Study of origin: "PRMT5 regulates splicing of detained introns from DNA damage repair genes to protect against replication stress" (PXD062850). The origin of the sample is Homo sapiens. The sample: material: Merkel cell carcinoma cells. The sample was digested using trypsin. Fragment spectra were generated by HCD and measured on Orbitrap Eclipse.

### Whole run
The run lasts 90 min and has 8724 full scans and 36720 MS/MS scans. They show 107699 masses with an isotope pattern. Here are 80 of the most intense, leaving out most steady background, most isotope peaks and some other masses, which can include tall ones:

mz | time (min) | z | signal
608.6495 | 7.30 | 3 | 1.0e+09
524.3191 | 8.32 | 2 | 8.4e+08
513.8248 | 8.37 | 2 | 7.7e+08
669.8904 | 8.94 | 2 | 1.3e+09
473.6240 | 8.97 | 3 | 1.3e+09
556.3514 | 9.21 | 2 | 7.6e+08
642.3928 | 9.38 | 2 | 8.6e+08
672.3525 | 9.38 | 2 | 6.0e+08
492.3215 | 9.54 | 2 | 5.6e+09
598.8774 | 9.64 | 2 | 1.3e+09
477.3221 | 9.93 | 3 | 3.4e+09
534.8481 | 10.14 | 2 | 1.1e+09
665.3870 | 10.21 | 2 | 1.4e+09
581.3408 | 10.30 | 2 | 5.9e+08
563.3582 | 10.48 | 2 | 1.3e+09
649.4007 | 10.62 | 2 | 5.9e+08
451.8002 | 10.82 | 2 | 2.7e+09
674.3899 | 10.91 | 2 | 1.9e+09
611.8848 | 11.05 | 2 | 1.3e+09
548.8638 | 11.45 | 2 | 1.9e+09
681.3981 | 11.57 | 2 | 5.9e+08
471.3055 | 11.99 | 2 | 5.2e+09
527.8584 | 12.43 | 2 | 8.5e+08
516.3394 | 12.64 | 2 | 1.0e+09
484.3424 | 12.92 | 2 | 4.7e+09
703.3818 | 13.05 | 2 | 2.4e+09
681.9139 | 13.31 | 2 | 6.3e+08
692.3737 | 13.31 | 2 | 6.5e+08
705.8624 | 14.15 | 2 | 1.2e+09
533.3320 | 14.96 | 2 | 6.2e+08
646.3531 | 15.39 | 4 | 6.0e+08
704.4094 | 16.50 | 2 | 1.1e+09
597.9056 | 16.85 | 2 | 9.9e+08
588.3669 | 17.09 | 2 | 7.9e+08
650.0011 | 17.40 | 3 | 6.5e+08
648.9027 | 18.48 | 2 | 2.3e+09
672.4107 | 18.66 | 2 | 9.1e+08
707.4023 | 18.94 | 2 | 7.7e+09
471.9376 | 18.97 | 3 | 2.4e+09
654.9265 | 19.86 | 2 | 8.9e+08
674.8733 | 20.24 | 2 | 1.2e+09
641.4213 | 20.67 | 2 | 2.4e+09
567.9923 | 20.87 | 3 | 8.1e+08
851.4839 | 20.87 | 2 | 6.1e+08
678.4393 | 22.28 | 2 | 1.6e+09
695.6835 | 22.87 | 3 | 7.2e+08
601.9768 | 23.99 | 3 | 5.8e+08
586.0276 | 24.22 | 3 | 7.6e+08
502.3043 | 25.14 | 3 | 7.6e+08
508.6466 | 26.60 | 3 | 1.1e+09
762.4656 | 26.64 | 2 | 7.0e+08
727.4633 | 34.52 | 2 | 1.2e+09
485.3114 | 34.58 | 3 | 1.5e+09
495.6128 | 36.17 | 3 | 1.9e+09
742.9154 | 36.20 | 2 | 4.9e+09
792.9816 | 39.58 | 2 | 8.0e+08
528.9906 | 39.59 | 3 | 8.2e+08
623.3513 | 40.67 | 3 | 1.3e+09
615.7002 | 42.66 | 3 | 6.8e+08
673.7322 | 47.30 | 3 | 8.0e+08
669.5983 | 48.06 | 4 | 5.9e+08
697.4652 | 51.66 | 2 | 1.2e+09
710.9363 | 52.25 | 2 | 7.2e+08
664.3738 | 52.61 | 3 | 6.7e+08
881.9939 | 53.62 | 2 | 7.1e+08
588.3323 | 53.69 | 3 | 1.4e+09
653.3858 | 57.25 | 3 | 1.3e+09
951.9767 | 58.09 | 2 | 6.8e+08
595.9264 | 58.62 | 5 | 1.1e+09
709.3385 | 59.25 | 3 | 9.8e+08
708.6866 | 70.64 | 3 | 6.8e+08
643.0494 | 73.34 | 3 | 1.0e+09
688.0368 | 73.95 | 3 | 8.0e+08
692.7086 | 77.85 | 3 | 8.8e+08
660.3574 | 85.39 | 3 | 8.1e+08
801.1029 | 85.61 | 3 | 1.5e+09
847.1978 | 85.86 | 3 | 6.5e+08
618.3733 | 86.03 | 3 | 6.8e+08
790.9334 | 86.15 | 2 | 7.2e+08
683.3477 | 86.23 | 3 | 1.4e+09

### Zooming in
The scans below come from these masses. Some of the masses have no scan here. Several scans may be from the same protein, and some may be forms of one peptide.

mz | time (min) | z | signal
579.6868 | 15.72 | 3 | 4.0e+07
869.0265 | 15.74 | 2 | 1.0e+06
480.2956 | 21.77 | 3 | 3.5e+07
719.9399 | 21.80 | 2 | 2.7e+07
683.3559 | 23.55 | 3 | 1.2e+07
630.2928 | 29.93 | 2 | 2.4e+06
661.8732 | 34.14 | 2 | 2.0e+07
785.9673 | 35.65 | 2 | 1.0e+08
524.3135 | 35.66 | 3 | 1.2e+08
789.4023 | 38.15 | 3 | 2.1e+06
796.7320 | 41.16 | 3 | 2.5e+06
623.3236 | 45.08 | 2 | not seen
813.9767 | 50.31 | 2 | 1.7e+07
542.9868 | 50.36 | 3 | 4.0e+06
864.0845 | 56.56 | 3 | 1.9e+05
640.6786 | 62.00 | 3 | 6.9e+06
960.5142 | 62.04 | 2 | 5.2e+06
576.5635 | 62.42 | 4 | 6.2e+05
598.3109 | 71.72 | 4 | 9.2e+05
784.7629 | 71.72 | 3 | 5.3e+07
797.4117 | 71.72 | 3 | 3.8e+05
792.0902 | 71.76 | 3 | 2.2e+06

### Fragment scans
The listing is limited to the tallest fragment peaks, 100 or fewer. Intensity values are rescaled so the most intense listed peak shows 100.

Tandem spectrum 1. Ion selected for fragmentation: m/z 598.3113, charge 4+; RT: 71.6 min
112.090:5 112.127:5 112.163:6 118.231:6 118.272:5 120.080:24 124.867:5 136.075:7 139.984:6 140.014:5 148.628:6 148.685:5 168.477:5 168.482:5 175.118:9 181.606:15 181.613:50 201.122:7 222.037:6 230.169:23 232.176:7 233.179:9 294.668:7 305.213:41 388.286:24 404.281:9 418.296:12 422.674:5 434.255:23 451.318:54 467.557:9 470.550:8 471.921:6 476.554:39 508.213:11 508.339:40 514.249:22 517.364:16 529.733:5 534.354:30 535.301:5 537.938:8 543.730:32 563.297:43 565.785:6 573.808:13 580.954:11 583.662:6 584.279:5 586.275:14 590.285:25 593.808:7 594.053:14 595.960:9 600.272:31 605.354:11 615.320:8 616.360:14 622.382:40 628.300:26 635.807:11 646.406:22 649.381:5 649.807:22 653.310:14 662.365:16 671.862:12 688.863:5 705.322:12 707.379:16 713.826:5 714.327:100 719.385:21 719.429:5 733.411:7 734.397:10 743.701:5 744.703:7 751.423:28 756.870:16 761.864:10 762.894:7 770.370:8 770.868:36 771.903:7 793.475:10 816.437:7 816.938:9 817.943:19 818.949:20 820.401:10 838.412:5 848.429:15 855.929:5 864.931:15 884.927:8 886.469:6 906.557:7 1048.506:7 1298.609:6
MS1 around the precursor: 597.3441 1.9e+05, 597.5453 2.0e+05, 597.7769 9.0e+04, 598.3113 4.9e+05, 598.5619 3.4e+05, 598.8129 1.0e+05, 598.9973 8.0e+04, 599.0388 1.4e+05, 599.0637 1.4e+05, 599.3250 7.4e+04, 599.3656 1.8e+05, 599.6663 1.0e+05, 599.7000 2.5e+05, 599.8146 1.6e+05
Annotated peaks: 451.318 = y_1+ +K(+304.21) | 508.339 = y_2+ +G | 622.382 = y_3+ +N | 751.423 = y_4+ +E | 565.785 = y_7++ +E(+37.95)LV | 615.320 = y_8++ +V | 671.862 = y_9++ +I | 707.379 = y_10++ +A | 771.903 = y_11++ +E | 864.931 = y_13++ +GE | 434.255 = b_1+ +(+304.21)-E | 563.297 = b_2+ +E | 662.365 = b_3+ +V | 719.385 = b_4+ +G | 848.429 = b_5+ +E | 1048.506 = b_7+ +EA | 605.354 = y_3-NH3+ | 733.411 = y_4-H2O+ | 734.397 = y_4-NH3+ | 762.894 = y_11-H2O++ | 855.929 = y_13-H2O++ | 535.301 = a_2+ | 593.808 = prec-H2O++++ | 594.053 = prec-NH3++++ | 305.213 = cleaved tag
Putative peptide: (+304.21)-EEVGEEAIVELVENGK(+304.21) plus a calcium ion in place of two protons (+37.947 Da), site not determined
ID confidence: fairly confident, 90%
Alternatives: none in contention

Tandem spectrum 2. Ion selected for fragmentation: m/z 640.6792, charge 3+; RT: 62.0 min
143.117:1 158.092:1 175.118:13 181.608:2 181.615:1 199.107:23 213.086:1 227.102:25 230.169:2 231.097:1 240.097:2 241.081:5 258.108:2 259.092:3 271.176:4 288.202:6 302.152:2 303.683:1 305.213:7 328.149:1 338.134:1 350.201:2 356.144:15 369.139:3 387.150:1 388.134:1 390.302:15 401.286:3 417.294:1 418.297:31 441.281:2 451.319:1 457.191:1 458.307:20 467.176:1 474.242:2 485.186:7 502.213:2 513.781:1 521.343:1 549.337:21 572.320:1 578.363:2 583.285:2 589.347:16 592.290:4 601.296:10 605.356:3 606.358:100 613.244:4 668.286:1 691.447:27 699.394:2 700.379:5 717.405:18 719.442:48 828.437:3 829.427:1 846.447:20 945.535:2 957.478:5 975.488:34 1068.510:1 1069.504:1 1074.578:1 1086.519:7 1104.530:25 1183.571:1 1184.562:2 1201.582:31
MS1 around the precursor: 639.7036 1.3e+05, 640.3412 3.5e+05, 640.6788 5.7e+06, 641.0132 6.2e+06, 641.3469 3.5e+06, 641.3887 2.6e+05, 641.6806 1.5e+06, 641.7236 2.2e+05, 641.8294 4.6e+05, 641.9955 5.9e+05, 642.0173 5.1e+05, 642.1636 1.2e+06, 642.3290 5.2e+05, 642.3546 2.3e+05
Annotated peaks: 175.118 = y_1+ +R | 288.202 = y_2+ +L | 401.286 = y_3+ +L | 458.307 = y_4+ +G | 589.347 = y_5+ +M | 717.405 = y_6+ +Q | 846.447 = y_7+ +E | 975.488 = y_8+ +E | 1104.530 = y_9+ +E | 1201.582 = y_10+ +P | 601.296 = y_10++ | 418.297 = b_1+ +(+304.21)-I | 549.337 = b_2+ +M | 606.358 = b_3+ +G | 719.442 = b_4+ +I | 945.535 = b_6+ +PE | 1074.578 = b_7+ +E | 158.092 = y_1-NH3+ | 271.176 = y_2-NH3+ | 441.281 = y_4-NH3+ | 572.320 = y_5-NH3+ | 700.379 = y_6-NH3+ | 828.437 = y_7-H2O+ | 829.427 = y_7-NH3+ | 957.478 = y_8-H2O+ | 1086.519 = y_9-H2O+ | 1183.571 = y_10-H2O+ | 1184.562 = y_10-NH3+ | 592.290 = y_10-H2O++ | 390.302 = a_1+ | 521.343 = a_2+ | 578.363 = a_3+ | 691.447 = a_4+ | 199.107 = internal-PE-CO | 227.102 = internal-PE | 231.097 = internal-EE-CO | 240.097 = internal-EQ-H2O | 241.081 = internal-EE-H2O | 258.108 = internal-EQ | 259.092 = internal-EE | 302.152 = internal-MGI | 338.134 = internal-PEE-H2O | 356.144 = internal-PEE | 369.139 = internal-EEQ-H2O | 387.150 = internal-EEQ | 388.134 = internal-EEE | 485.186 = internal-PEEE | 613.244 = internal-PEEEQ | 305.213 = cleaved tag
Putative peptide: (+304.21)-IMGIPEEEQMGLLR
ID confidence: confident, 99%
Alternatives: none in contention

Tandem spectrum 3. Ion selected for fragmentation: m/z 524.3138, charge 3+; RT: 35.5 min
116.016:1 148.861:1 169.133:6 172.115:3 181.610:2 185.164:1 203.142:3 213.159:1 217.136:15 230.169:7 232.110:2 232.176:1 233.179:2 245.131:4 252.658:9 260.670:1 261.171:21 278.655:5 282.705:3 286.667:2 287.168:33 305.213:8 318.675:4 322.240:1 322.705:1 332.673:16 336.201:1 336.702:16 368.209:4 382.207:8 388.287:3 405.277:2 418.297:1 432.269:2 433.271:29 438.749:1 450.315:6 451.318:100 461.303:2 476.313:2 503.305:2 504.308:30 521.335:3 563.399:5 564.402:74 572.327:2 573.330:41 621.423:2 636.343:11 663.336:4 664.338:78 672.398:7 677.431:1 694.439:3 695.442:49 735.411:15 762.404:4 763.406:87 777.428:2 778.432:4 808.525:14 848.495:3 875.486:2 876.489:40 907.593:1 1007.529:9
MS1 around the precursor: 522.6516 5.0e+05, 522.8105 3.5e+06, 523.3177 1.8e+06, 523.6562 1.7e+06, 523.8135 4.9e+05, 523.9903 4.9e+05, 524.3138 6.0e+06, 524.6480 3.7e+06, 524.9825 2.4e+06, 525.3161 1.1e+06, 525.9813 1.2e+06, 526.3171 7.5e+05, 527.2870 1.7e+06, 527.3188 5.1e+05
Annotated peaks: 451.318 = y_1+ +K(+304.21) | 564.402 = y_2+ +I | 282.705 = y_2++ | 695.442 = y_3+ +M | 808.525 = y_4+ +L | 907.593 = y_5+ +V | 433.271 = b_1+ +(+304.21)-Q | 504.308 = b_2+ +A | 664.338 = b_3+ +C(+57.02) | 763.406 = b_4+ +V | 876.489 = b_5+ +L | 1007.529 = b_6+ +M | 677.431 = y_3-H2O+ | 405.277 = a_1+ | 476.313 = a_2+ | 636.343 = a_3+ | 735.411 = a_4+ | 848.495 = a_5+ | 185.164 = internal-VL-CO | 213.159 = internal-VL | 217.136 = internal-LM-CO | 245.131 = internal-LM | 305.213 = cleaved tag
Putative peptide: (+304.21)-QAC(+57.02)VLMIK(+304.21)
ID confidence: confident, 99%
Alternatives: none in contention

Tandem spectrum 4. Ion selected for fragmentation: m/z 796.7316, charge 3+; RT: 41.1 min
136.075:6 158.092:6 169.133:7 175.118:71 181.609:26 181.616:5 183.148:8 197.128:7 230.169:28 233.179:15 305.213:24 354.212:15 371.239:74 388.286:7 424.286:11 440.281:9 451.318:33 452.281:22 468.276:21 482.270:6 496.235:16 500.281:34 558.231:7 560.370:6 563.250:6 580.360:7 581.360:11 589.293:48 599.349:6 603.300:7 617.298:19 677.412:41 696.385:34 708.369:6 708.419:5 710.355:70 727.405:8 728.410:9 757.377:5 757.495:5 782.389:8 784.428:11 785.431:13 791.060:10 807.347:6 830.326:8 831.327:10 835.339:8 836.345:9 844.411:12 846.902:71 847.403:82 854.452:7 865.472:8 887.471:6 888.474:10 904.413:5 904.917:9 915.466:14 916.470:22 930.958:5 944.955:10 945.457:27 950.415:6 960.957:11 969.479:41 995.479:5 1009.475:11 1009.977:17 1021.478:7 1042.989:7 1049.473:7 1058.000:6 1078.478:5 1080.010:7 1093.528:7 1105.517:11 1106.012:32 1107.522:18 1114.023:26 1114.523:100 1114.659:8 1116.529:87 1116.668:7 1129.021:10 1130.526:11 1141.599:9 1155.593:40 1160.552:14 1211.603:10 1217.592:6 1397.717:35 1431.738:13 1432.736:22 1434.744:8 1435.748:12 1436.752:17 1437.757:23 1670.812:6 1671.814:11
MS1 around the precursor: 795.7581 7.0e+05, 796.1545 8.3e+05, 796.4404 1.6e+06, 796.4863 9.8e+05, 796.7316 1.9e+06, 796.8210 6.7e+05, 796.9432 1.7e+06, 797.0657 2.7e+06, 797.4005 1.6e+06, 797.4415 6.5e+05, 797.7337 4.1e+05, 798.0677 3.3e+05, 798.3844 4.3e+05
Annotated peaks: 175.118 = y_1+ +R | 371.239 = y_3+ +PV | 500.281 = y_4+ +E | 757.377 = y_6+ +QE | 844.411 = y_7+ +S | 945.457 = y_8+ +T | 1155.593 = y_10+ +PI | 710.355 = y_12++ +LE(+21.98) | 846.902 = y_15++ +SAD | 904.413 = y_16++ +D | 960.957 = y_17++ +I | 468.276 = b_1+ +(+304.21)-Y | 581.360 = b_2+ +I | 696.385 = b_3+ +D | 854.452 = b_5+ +SA | 969.479 = b_6+ +D | 158.092 = y_1-NH3+ | 354.212 = y_3-NH3+ | 482.270 = y_4-H2O+ | 440.281 = a_1+ | 791.060 = prec-NH3+++ | 136.075 = imm. Y | 305.213 = cleaved tag | 847.403 = y_15++ iso1 | 904.917 = y_16++ iso1
Putative peptide: (+304.21)-YIDSADLEPITSQEEPVR with a sodium ion in place of a proton (+21.982 Da); the site is not settled
ID confidence: fairly confident, 90%
Alternatives: none in contention

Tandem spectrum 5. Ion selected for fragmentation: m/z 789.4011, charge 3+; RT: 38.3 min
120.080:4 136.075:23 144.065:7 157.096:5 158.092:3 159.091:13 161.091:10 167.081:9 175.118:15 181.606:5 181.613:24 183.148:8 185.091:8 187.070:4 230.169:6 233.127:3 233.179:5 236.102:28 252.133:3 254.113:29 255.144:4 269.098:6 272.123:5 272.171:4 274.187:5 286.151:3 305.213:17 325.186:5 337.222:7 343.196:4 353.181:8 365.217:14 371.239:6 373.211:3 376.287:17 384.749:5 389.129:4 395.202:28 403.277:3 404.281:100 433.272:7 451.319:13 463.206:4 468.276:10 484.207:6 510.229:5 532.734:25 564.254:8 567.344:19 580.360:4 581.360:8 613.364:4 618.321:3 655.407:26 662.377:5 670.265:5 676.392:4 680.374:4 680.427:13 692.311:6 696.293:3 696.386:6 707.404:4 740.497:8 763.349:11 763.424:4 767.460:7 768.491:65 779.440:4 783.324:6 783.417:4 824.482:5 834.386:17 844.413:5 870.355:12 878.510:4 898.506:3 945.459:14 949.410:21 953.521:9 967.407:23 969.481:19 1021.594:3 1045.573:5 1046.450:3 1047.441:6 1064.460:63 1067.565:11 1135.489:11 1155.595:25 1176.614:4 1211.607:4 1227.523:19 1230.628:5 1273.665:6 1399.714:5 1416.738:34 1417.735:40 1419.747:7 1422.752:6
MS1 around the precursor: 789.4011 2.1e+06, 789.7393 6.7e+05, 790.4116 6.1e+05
Compared with scan 4, this peptide measures about 21.99 Da lighter. Shared peaks include scan 4's b_2+, b_3+, b_6+, y_1+, y_3+, y_7+, y_8+ and y_10+.
Annotated peaks: 175.118 = y_1+ +R | 274.187 = y_2+ +V | 371.239 = y_3+ +P | 844.413 = y_7+ | 945.459 = y_8+ +T | 1155.595 = y_10+ +PI | 468.276 = b_1+ +(+304.21)-Y | 581.360 = b_2+ +I | 696.386 = b_3+ +D | 783.417 = b_4+ +S | 969.481 = b_6+ +AD | 1211.607 = b_8+ +LE | 158.092 = y_1-NH3+ | 136.075 = imm. Y | 305.213 = cleaved tag
Putative peptide: (+304.21)-YIDSADLEPITSQEEPVR
ID confidence: fairly confident, 90%
Alternatives: none in contention
Probable co-eluting peptide: (+304.21)-VPPGLPSSVYPPSSGEDYGR, charge 3, m/z 789.07; its peaks: 395.202 = y_3+ | 510.229 = y_4+ | 655.407 = b_4+ | 696.293 = y_6+ | 768.491 = b_5+ | 783.324 = y_7+ | 870.355 = y_8+ | 967.407 = y_9+ | 1064.460 = y_10+ | 1227.523 = y_11+

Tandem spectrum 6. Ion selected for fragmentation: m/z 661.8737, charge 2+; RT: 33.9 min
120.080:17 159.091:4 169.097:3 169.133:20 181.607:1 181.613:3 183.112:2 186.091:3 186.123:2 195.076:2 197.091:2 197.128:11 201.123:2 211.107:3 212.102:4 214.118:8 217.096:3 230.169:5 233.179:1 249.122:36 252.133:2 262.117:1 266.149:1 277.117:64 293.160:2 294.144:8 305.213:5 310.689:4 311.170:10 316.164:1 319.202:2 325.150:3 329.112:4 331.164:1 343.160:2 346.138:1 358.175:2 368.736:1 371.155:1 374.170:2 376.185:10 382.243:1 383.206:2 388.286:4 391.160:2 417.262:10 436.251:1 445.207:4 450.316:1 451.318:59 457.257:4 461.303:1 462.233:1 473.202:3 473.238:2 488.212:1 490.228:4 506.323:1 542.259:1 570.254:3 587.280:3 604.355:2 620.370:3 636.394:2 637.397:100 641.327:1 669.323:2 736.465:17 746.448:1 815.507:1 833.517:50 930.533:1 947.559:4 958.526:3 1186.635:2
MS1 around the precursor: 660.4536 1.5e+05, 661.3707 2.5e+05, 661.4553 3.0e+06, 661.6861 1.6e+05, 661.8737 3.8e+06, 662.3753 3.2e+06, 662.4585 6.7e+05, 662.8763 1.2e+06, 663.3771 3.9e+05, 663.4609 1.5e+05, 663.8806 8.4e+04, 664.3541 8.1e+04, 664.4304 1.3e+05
Annotated peaks: 451.318 = y_1+ +K(+304.21) | 637.397 = y_2+ +W | 736.465 = y_3+ +V | 833.517 = y_4+ +P | 417.262 = y_4++ | 947.559 = y_5+ +N | 277.117 = b_2+ +FE | 376.185 = b_3+ +V | 490.228 = b_4+ +N | 587.280 = b_5+ +P | 620.370 = y_2-NH3+ | 815.507 = y_4-H2O+ | 930.533 = y_5-NH3+ | 358.175 = b_3-H2O+ | 473.202 = b_4-NH3+ | 570.254 = b_5-NH3+ | 669.323 = b_6-NH3+ | 249.122 = a_2+ | 462.233 = a_4+ | 169.133 = internal-PV-CO | 186.123 = internal-VN-CO | 197.128 = internal-PV | 212.102 = internal-NP | 214.118 = internal-VN | 311.170 = internal-VNP | 325.150 = internal-EVN-H2O | 343.160 = internal-EVN | 383.206 = internal-PVW | 120.080 = imm. F | 159.091 = imm. W | 305.213 = cleaved tag
Putative peptide: FEVNPVWK(+304.21)
ID confidence: confident, 99%
Alternatives: none in contention

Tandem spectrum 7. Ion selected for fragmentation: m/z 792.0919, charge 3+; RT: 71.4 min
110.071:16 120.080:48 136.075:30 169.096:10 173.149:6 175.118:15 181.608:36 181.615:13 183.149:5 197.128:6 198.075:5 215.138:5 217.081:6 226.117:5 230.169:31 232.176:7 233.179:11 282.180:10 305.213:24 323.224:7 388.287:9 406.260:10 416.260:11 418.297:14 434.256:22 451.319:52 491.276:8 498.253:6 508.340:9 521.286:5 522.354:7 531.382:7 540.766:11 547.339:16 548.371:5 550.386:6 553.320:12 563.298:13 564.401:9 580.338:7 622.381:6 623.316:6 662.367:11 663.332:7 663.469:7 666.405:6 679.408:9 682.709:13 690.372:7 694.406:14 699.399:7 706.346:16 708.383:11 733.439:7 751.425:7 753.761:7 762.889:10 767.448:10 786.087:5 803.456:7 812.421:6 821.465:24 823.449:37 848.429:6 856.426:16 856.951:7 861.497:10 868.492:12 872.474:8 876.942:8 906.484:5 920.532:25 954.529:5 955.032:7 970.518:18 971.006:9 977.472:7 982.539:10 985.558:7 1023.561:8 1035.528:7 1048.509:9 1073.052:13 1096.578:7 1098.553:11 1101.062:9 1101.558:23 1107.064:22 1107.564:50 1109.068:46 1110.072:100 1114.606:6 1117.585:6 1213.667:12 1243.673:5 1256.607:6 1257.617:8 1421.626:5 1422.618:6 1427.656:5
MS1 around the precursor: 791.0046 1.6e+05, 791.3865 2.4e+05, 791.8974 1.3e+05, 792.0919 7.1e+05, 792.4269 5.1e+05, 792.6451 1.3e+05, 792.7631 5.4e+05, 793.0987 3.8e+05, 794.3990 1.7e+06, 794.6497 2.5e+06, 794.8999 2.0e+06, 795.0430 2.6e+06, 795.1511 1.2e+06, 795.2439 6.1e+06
Annotated peaks: no ion series assigned
Putative peptide: unassigned

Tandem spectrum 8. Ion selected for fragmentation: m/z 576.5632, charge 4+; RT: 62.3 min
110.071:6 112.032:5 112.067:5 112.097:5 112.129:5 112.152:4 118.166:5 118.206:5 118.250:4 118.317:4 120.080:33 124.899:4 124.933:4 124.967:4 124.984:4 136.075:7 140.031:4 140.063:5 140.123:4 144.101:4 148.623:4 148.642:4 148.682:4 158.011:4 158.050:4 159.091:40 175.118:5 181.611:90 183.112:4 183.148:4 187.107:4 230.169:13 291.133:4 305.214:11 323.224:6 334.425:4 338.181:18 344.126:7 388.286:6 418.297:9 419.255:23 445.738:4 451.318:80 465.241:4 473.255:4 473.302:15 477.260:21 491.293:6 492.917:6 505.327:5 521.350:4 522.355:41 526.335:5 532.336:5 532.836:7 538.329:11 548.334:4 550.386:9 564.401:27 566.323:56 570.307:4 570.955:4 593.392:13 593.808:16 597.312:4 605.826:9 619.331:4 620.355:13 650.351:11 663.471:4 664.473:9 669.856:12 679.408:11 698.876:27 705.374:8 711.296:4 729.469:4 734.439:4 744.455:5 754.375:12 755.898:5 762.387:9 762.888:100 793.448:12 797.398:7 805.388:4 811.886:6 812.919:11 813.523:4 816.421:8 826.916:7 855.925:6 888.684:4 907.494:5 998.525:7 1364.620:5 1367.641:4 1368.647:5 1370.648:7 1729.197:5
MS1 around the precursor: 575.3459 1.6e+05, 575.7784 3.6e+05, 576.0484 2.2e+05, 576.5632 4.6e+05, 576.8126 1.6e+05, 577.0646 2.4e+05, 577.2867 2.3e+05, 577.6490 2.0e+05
Annotated peaks: 451.318 = y_1+ +K(+304.21) | 522.355 = y_2+ +A | 593.392 = y_3+ +A | 593.808 = y_8++ | 650.351 = y_9++ +L | 698.876 = y_10++ +P | 755.898 = y_11++ +N | 812.919 = y_12++ +N | 419.255 = b_1+ +(+304.21)-N | 566.323 = b_2+ +F | 679.408 = b_3+ +I | 793.448 = b_4+ +N | 907.494 = b_5+ +N | 505.327 = y_2-NH3+ | 538.329 = a_2+ | 120.080 = imm. F | 159.091 = imm. W | 305.214 = cleaved tag
Putative peptide: (+304.21)-NFINNPLAQADWAAK(+304.21) with a sodium ion in place of a proton (+21.982 Da); the site is not settled
ID confidence: fairly confident, 90%
Alternatives: none in contention

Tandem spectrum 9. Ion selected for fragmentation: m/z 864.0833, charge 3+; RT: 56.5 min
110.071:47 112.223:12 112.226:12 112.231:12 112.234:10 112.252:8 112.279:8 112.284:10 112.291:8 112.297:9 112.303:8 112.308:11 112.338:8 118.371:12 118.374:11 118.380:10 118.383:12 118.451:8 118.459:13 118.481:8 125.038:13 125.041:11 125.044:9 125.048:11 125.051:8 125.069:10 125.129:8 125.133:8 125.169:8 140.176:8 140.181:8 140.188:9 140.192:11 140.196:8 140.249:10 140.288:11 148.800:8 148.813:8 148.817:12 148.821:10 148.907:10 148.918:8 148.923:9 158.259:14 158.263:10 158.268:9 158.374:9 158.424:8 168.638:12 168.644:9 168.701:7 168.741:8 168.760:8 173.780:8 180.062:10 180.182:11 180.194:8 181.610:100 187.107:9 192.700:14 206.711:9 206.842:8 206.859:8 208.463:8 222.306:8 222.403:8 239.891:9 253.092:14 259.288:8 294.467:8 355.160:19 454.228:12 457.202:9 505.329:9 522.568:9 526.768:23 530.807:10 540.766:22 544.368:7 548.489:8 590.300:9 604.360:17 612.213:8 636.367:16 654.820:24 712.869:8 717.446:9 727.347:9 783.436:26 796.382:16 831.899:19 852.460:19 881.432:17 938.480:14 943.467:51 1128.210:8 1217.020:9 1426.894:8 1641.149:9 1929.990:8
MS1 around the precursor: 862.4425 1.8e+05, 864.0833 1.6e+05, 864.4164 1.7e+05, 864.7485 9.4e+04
Annotated peaks: 457.202 = y_4+ | 505.329 = b_2+ +(+304.21)-IS | 636.367 = b_3+ +M | 783.436 = b_4+ +F | 943.467 = b_5+ +C(+57.02) | 540.766 = b_6++ +H | 590.300 = b_7++ +V | 654.820 = b_8++ +E | 831.899 = b_11++ +PEQ | 881.432 = b_12++ +V | 187.107 = y_2-H2O+ | 355.160 = internal-PEQ | 454.228 = internal-PEQV | 110.071 = imm. H
Putative peptide: (+304.21)-ISMFC(+57.02)HVEPEQVIC(+57.02)VHDVS
ID confidence: confident, 99%
Alternatives: none in contention

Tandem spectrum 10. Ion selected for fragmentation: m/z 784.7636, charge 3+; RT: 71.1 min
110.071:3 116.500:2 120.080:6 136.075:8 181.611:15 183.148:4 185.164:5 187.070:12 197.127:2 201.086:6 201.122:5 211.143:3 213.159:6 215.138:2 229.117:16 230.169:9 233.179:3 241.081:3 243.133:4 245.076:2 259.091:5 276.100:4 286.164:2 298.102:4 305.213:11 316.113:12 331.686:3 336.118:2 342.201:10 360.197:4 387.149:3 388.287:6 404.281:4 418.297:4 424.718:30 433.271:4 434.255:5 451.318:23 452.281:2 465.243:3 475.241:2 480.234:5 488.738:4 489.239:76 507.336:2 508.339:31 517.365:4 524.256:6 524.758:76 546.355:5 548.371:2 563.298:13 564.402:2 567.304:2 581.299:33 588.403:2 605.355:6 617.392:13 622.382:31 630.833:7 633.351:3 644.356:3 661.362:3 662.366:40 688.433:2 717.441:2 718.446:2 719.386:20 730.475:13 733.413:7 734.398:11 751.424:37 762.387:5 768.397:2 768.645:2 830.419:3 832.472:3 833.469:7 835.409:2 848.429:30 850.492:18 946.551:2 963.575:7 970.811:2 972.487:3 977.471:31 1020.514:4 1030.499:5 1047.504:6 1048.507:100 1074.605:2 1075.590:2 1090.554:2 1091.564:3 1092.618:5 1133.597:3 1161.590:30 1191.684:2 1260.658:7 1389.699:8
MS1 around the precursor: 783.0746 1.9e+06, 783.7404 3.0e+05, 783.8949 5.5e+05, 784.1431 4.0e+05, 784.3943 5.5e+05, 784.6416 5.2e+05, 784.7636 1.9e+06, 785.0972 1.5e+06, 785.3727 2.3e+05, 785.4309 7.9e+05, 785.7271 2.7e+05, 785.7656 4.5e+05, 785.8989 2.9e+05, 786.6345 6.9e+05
Relative to scan 1, this peptide measures about 37.95 Da lighter. Shared peaks include scan 1's b_3+, b_4+, b_5+, b_7+, y_1+, y_2+, y_3+ and y_4+.
Annotated peaks: 451.318 = y_1+ +K(+304.21) | 508.339 = y_2+ +G | 622.382 = y_3+ +N | 751.424 = y_4+ +E | 850.492 = y_5+ +V | 963.575 = y_6+ +L | 1092.618 = y_7+ +E | 1191.684 = y_8+ +V | 434.255 = b_1+ +(+304.21)-E | 563.298 = b_2+ +E | 662.366 = b_3+ +V | 719.386 = b_4+ +G | 848.429 = b_5+ +E | 977.471 = b_6+ +E | 1048.507 = b_7+ +A | 1161.590 = b_8+ +I | 1260.658 = b_9+ +V | 1389.699 = b_10+ +E | 605.355 = y_3-NH3+ | 733.413 = y_4-H2O+ | 734.398 = y_4-NH3+ | 833.469 = y_5-NH3+ | 946.551 = y_6-NH3+ | 1074.605 = y_7-H2O+ | 1075.590 = y_7-NH3+ | 644.356 = b_3-H2O+ | 830.419 = b_5-H2O+ | 1030.499 = b_7-H2O+ | 1020.514 = a_7+ | 1133.597 = a_8+ | 185.164 = internal-IV-CO | 187.070 = internal-GE | 201.086 = internal-EA | 201.122 = internal-EV-CO | 213.159 = internal-IV | 215.138 = internal-EL-CO | 229.117 = internal-EV | 241.081 = internal-EE-H2O | 243.133 = internal-EL | 259.091 = internal-EE | 298.102 = internal-GEE-H2O | 316.113 = internal-GEE | 342.201 = internal-IVE | 387.149 = internal-GEEA | 305.213 = cleaved tag
Putative peptide: (+304.21)-EEVGEEAIVELVENGK(+304.21)
ID confidence: confident, 99%
Alternatives: none in contention

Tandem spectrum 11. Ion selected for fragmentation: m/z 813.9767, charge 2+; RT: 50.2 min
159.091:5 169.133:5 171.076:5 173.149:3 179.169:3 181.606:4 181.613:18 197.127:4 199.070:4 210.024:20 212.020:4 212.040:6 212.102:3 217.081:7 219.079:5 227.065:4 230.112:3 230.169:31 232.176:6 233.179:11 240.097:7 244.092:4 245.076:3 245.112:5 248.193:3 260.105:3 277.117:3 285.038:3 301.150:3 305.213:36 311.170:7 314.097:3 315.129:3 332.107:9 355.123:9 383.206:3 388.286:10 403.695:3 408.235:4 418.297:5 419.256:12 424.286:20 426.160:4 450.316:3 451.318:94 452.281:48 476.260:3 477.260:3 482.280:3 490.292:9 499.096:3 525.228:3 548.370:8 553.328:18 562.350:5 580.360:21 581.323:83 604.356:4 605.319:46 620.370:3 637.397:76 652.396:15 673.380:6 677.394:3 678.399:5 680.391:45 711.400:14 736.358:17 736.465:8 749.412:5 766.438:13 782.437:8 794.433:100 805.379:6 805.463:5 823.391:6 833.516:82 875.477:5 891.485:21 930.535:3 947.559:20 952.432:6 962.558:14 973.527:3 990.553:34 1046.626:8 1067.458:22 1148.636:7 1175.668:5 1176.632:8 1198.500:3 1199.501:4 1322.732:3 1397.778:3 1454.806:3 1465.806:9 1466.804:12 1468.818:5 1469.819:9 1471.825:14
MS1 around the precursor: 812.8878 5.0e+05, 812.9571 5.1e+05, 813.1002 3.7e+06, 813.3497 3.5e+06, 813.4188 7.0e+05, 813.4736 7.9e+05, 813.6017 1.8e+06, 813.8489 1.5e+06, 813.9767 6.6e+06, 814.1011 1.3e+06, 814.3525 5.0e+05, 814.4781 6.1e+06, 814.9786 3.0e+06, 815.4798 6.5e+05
Compared with scan 6, the neutral mass is about 304.21 Da heavier. Shared peaks include scan 6's y_1+, y_2+, y_3+, y_4+ and y_5+. Moved by the same mass: scan 6's b_2+ to 581.323, b_3+ to 680.391, b_4+ to 794.433, b_5+ to 891.485.
Annotated peaks: 451.318 = y_1+ +K(+304.21) | 637.397 = y_2+ +W | 736.465 = y_3+ +V | 833.516 = y_4+ +P | 947.559 = y_5+ +N | 1046.626 = y_6+ +V | 1175.668 = y_7+ +E | 452.281 = b_1+ +(+304.21)-F | 581.323 = b_2+ +E | 680.391 = b_3+ +V | 794.433 = b_4+ +N | 891.485 = b_5+ +P | 990.553 = b_6+ +V | 1176.632 = b_7+ +W | 620.370 = y_2-NH3+ | 930.535 = y_5-NH3+ | 973.527 = b_6-NH3+ | 424.286 = a_1+ | 553.328 = a_2+ | 652.396 = a_3+ | 766.438 = a_4+ | 962.558 = a_6+ | 1148.636 = a_7+ | 805.463 = prec-NH3++ | 169.133 = internal-PV-CO | 197.127 = internal-PV | 212.102 = internal-NP | 311.170 = internal-VNP | 383.206 = internal-PVW | 159.091 = imm. W | 305.213 = cleaved tag
Putative peptide: (+304.21)-FEVNPVWK(+304.21)
ID confidence: confident, 99%
Alternatives: none in contention

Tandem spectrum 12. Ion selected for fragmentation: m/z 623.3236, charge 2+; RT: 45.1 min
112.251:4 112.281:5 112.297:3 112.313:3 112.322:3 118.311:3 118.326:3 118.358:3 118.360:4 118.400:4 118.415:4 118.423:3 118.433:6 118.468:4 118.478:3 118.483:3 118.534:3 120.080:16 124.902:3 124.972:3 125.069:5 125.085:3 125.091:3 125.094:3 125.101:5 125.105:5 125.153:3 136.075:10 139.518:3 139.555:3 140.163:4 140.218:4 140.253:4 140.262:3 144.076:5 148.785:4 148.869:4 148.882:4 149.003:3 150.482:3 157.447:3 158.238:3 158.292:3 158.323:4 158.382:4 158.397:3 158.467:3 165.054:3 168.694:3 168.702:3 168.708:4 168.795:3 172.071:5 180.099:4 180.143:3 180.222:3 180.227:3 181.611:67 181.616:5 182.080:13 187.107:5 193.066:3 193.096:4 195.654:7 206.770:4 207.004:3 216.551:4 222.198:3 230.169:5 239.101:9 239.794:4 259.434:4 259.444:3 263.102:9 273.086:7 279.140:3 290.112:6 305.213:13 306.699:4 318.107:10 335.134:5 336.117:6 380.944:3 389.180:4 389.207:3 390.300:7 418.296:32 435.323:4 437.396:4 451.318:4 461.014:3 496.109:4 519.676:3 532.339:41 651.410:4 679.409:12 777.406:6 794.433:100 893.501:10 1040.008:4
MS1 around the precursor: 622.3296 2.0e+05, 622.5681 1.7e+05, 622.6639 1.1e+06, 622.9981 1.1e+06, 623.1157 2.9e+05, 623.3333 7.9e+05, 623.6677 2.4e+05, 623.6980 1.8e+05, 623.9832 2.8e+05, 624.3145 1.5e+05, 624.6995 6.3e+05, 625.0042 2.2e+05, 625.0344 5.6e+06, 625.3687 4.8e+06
Annotated peaks: 182.080 = y_1+ +Y | 239.101 = y_2+ +G | 418.296 = b_1+ +(+304.21)-I | 532.339 = b_2+ +N | 679.409 = b_3+ +F | 794.433 = b_4+ +D | 893.501 = b_5+ +V | 335.134 = y_3-H2O+ | 336.117 = y_3-NH3+ | 777.406 = b_4-NH3+ | 390.300 = a_1+ | 651.410 = a_3+ | 120.080 = imm. F | 136.075 = imm. Y | 305.213 = cleaved tag
Putative peptide: (+304.21)-INFDVNGY
ID confidence: confident, 99%
Alternatives: none in contention

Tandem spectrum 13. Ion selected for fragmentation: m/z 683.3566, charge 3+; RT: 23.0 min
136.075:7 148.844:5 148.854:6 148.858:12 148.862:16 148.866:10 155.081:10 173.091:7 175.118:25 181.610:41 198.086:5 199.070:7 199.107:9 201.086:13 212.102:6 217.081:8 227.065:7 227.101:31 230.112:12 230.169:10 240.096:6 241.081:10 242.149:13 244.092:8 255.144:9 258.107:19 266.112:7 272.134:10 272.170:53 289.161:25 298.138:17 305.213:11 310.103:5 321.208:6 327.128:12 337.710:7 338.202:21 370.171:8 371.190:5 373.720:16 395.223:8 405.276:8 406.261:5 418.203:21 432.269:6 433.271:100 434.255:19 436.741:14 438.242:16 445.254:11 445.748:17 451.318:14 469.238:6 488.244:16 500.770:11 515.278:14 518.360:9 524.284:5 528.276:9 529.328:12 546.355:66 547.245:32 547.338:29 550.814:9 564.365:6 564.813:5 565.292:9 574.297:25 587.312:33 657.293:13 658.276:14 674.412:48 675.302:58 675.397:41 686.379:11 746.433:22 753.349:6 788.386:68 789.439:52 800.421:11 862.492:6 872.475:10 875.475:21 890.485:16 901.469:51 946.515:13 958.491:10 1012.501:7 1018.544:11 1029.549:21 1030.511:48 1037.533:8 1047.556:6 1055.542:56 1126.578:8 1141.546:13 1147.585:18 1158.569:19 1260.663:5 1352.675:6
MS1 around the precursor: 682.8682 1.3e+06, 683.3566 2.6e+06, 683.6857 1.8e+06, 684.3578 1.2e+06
Annotated peaks: 175.118 = y_1+ +R | 289.161 = y_2+ +N | 418.203 = y_3+ +E | 547.245 = y_4+ +E | 675.302 = y_5+ +Q | 788.386 = y_6+ +L | 901.469 = y_7+ +L | 1030.511 = y_8+ +E | 1158.569 = y_9+ +Q | 433.271 = b_1+ +(+304.21)-Q | 546.355 = b_2+ +L | 674.412 = b_3+ +Q | 789.439 = b_4+ +D | 890.485 = b_5+ +T | 1018.544 = b_6+ +Q | 1147.585 = b_7+ +E | 1260.663 = b_8+ +L | 272.134 = y_2-NH3+ | 657.293 = y_5-H2O+ | 658.276 = y_5-NH3+ | 1012.501 = y_8-H2O+ | 1141.546 = y_9-NH3+ | 529.328 = b_2-NH3+ | 872.475 = b_5-H2O+ | 405.276 = a_1+ | 518.360 = a_2+ | 862.492 = a_5+ | 199.070 = internal-DT-H2O | 212.102 = internal-TQ-H2O | 217.081 = internal-DT | 230.112 = internal-TQ | 240.096 = internal-QE-H2O | 242.149 = internal-LQ | 244.092 = internal-QD | 258.107 = internal-QE | 371.190 = internal-QEL | 305.213 = cleaved tag
Putative peptide: (+304.21)-QLQDTQELLQEENR
ID confidence: confident, 99%
Alternatives: none in contention

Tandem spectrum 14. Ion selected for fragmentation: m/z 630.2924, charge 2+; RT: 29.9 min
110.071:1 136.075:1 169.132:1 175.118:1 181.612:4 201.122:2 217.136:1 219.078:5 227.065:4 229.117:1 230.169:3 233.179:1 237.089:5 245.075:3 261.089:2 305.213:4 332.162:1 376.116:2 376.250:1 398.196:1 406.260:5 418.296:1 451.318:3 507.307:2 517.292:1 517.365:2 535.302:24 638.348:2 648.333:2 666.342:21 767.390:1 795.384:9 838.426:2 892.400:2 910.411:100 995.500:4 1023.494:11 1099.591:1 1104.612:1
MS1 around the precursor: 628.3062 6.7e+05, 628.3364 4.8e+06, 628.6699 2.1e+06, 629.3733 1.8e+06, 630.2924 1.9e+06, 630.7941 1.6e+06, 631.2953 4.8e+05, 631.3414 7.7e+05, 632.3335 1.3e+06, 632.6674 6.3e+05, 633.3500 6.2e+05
Annotated peaks: 237.089 = y_2+ +MS | 406.260 = b_1+ +(+304.21)-T | 535.302 = b_2+ +E | 666.342 = b_3+ +M | 795.384 = b_4+ +E | 910.411 = b_5+ +D | 1023.494 = b_6+ +L | 219.078 = y_2-H2O+ | 332.162 = y_3-H2O+ | 517.292 = b_2-H2O+ | 648.333 = b_3-H2O+ | 892.400 = b_5-H2O+ | 507.307 = a_2+ | 638.348 = a_3+ | 767.390 = a_4+ | 995.500 = a_6+ | 201.122 = internal-DL-CO | 227.065 = internal-ED-H2O | 229.117 = internal-DL | 245.075 = internal-ED | 261.089 = internal-EM | 376.116 = internal-MED | 305.213 = cleaved tag
Putative peptide: (+304.21)-TEMEDLMS
ID confidence: confident, 99%
Alternatives: none in contention

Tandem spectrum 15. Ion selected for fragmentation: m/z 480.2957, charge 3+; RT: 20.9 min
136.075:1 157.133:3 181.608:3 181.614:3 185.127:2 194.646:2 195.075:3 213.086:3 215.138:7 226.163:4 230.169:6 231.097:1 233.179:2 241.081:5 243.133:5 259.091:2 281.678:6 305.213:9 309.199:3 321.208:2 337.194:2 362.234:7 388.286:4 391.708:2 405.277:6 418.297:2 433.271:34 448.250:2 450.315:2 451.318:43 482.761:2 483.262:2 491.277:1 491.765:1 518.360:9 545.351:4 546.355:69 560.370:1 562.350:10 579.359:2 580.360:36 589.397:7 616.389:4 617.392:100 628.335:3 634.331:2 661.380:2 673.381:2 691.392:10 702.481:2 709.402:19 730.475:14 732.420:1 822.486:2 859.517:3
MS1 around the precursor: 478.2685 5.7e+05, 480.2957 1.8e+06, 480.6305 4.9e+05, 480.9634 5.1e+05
Annotated peaks: 451.318 = y_1+ +K(+304.21) | 226.163 = y_1++ | 580.360 = y_2+ +E | 709.402 = y_3+ +E | 822.486 = y_4+ +L | 362.234 = b_1+ +(+304.21)-G | 433.271 = b_2+ +A | 546.355 = b_3+ +L | 617.392 = b_4+ +A | 730.475 = b_5+ +L | 859.517 = b_6+ +E | 562.350 = y_2-H2O+ | 281.678 = y_2-H2O++ | 691.392 = y_3-H2O+ | 405.277 = a_2+ | 518.360 = a_3+ | 589.397 = a_4+ | 702.481 = a_5+ | 157.133 = internal-AL-CO | 185.127 = internal-AL | 215.138 = internal-LE-CO | 231.097 = internal-EE-CO | 241.081 = internal-EE-H2O | 243.133 = internal-LE | 259.091 = internal-EE | 305.213 = cleaved tag
Putative peptide: (+304.21)-GALALEEK(+304.21)
ID confidence: confident, 99%
Alternatives: none in contention

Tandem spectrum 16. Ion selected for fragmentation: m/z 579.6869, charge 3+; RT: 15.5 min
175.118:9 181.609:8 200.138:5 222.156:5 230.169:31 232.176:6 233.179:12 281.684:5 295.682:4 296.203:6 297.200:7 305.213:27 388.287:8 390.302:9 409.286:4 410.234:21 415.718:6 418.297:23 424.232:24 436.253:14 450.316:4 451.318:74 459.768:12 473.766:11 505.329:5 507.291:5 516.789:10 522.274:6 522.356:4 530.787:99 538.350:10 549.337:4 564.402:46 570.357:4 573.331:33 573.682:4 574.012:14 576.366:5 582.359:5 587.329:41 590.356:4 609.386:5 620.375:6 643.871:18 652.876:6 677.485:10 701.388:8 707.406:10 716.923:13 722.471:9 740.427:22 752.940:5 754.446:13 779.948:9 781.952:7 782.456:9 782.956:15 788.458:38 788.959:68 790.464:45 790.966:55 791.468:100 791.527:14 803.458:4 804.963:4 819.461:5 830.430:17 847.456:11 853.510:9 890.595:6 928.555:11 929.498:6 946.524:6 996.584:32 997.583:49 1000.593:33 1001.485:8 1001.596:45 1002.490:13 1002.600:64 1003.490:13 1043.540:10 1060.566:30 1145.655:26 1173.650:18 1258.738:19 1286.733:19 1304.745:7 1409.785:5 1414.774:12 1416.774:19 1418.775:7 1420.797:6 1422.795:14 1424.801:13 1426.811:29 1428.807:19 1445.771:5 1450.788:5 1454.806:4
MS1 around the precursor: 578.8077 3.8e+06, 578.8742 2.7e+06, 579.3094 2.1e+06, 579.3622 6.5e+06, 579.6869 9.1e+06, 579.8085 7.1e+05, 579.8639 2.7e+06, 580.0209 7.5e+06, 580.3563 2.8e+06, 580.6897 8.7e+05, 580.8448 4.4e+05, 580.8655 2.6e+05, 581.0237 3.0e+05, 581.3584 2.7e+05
Annotated peaks: 451.318 = y_1+ +K(+304.21) | 564.402 = y_2+ +L | 677.485 = y_3+ +I | 791.527 = y_4+ +N | 890.595 = y_5+ +V | 590.356 = b_2+ +(+304.21)-RE | 295.682 = b_2++ | 847.456 = b_4+ +QE | 424.232 = b_4++ | 946.524 = b_5+ +V | 473.766 = b_5++ | 1060.566 = b_6+ +N | 530.787 = b_6++ | 1173.650 = b_7+ +I | 587.329 = b_7++ | 1286.733 = b_8+ +L | 643.871 = b_8++ | 1258.738 = y_8-H2O+ | 573.331 = b_2-NH3+ | 701.388 = b_3-NH3+ | 830.430 = b_4-NH3+ | 415.718 = b_4-NH3++ | 929.498 = b_5-NH3+ | 1043.540 = b_6-NH3+ | 522.274 = b_6-NH3++ | 819.461 = a_4+ | 1145.655 = a_7+ | 573.682 = prec-H2O+++ | 574.012 = prec-NH3+++ | 305.213 = cleaved tag
Putative peptide: (+304.21)-REQEVNILK(+304.21)
ID confidence: confident, 99%
Alternatives: none in contention

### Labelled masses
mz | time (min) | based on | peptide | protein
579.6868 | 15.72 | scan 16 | (+304.21)-REQEVNILK(+304.21) | MYH9
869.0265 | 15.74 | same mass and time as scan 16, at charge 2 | (+304.21)-REQEVNILK(+304.21) | MYH9
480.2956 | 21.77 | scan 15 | (+304.21)-GALALEEK(+304.21) | MYH9
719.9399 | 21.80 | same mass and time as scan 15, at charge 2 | (+304.21)-GALALEEK(+304.21) | MYH9
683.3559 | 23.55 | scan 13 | (+304.21)-QLQDTQELLQEENR | MYH9
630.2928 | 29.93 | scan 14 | (+304.21)-TEMEDLMS | MYH9
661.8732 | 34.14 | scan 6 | FEVNPVWK(+304.21) | CTPS1
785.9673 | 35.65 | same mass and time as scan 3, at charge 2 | (+304.21)-QAC(+57.02)VLMIK(+304.21) | MYH9
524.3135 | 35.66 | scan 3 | (+304.21)-QAC(+57.02)VLMIK(+304.21) | MYH9
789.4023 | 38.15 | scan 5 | (+304.21)-YIDSADLEPITSQEEPVR | CTPS1
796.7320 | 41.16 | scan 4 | (+304.21)-YIDSADLEPITSQEEPVR + a sodium ion in place of a proton (+21.982 Da) (site open) | CTPS1
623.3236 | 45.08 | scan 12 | (+304.21)-INFDVNGY | MYH9
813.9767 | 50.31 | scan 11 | (+304.21)-FEVNPVWK(+304.21) | CTPS1
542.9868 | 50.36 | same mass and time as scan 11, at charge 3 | (+304.21)-FEVNPVWK(+304.21) | CTPS1
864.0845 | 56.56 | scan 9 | (+304.21)-ISMFC(+57.02)HVEPEQVIC(+57.02)VHDVS | CTPS1
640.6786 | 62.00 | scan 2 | (+304.21)-IMGIPEEEQMGLLR | MYH9
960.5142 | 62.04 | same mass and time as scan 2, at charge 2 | (+304.21)-IMGIPEEEQMGLLR | MYH9
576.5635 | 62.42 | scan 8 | (+304.21)-NFINNPLAQADWAAK(+304.21) + a sodium ion in place of a proton (+21.982 Da) (site open) | MYH9
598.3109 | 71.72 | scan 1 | (+304.21)-EEVGEEAIVELVENGK(+304.21) plus a calcium ion in place of two protons (+37.947 Da), site not determined | MYH9
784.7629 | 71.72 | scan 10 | (+304.21)-EEVGEEAIVELVENGK(+304.21) | MYH9
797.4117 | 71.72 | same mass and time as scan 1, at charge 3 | (+304.21)-EEVGEEAIVELVENGK(+304.21) + a calcium ion in place of two protons (+37.947 Da) (site open) | MYH9
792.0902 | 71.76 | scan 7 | unknown | -

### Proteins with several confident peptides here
- Scans 1, 2, 3, 8, 10, 12, 13, 14, 15 and 16: 9 peptides of Myosin-9 (MYH9, P35579). These scans cover residues 15-29, 48-63, 241-248, 328-341, 738-745, 1165-1173, 1309-1322, 1504-1511 and 1717-1724 of its 1960 residues.
- Scans 4, 5, 6, 9 and 11: 3 peptides of CTP synthase 1 (CTPS1, P17812). These scans cover residues 230-248, 336-353 and 482-489 of its 591 residues.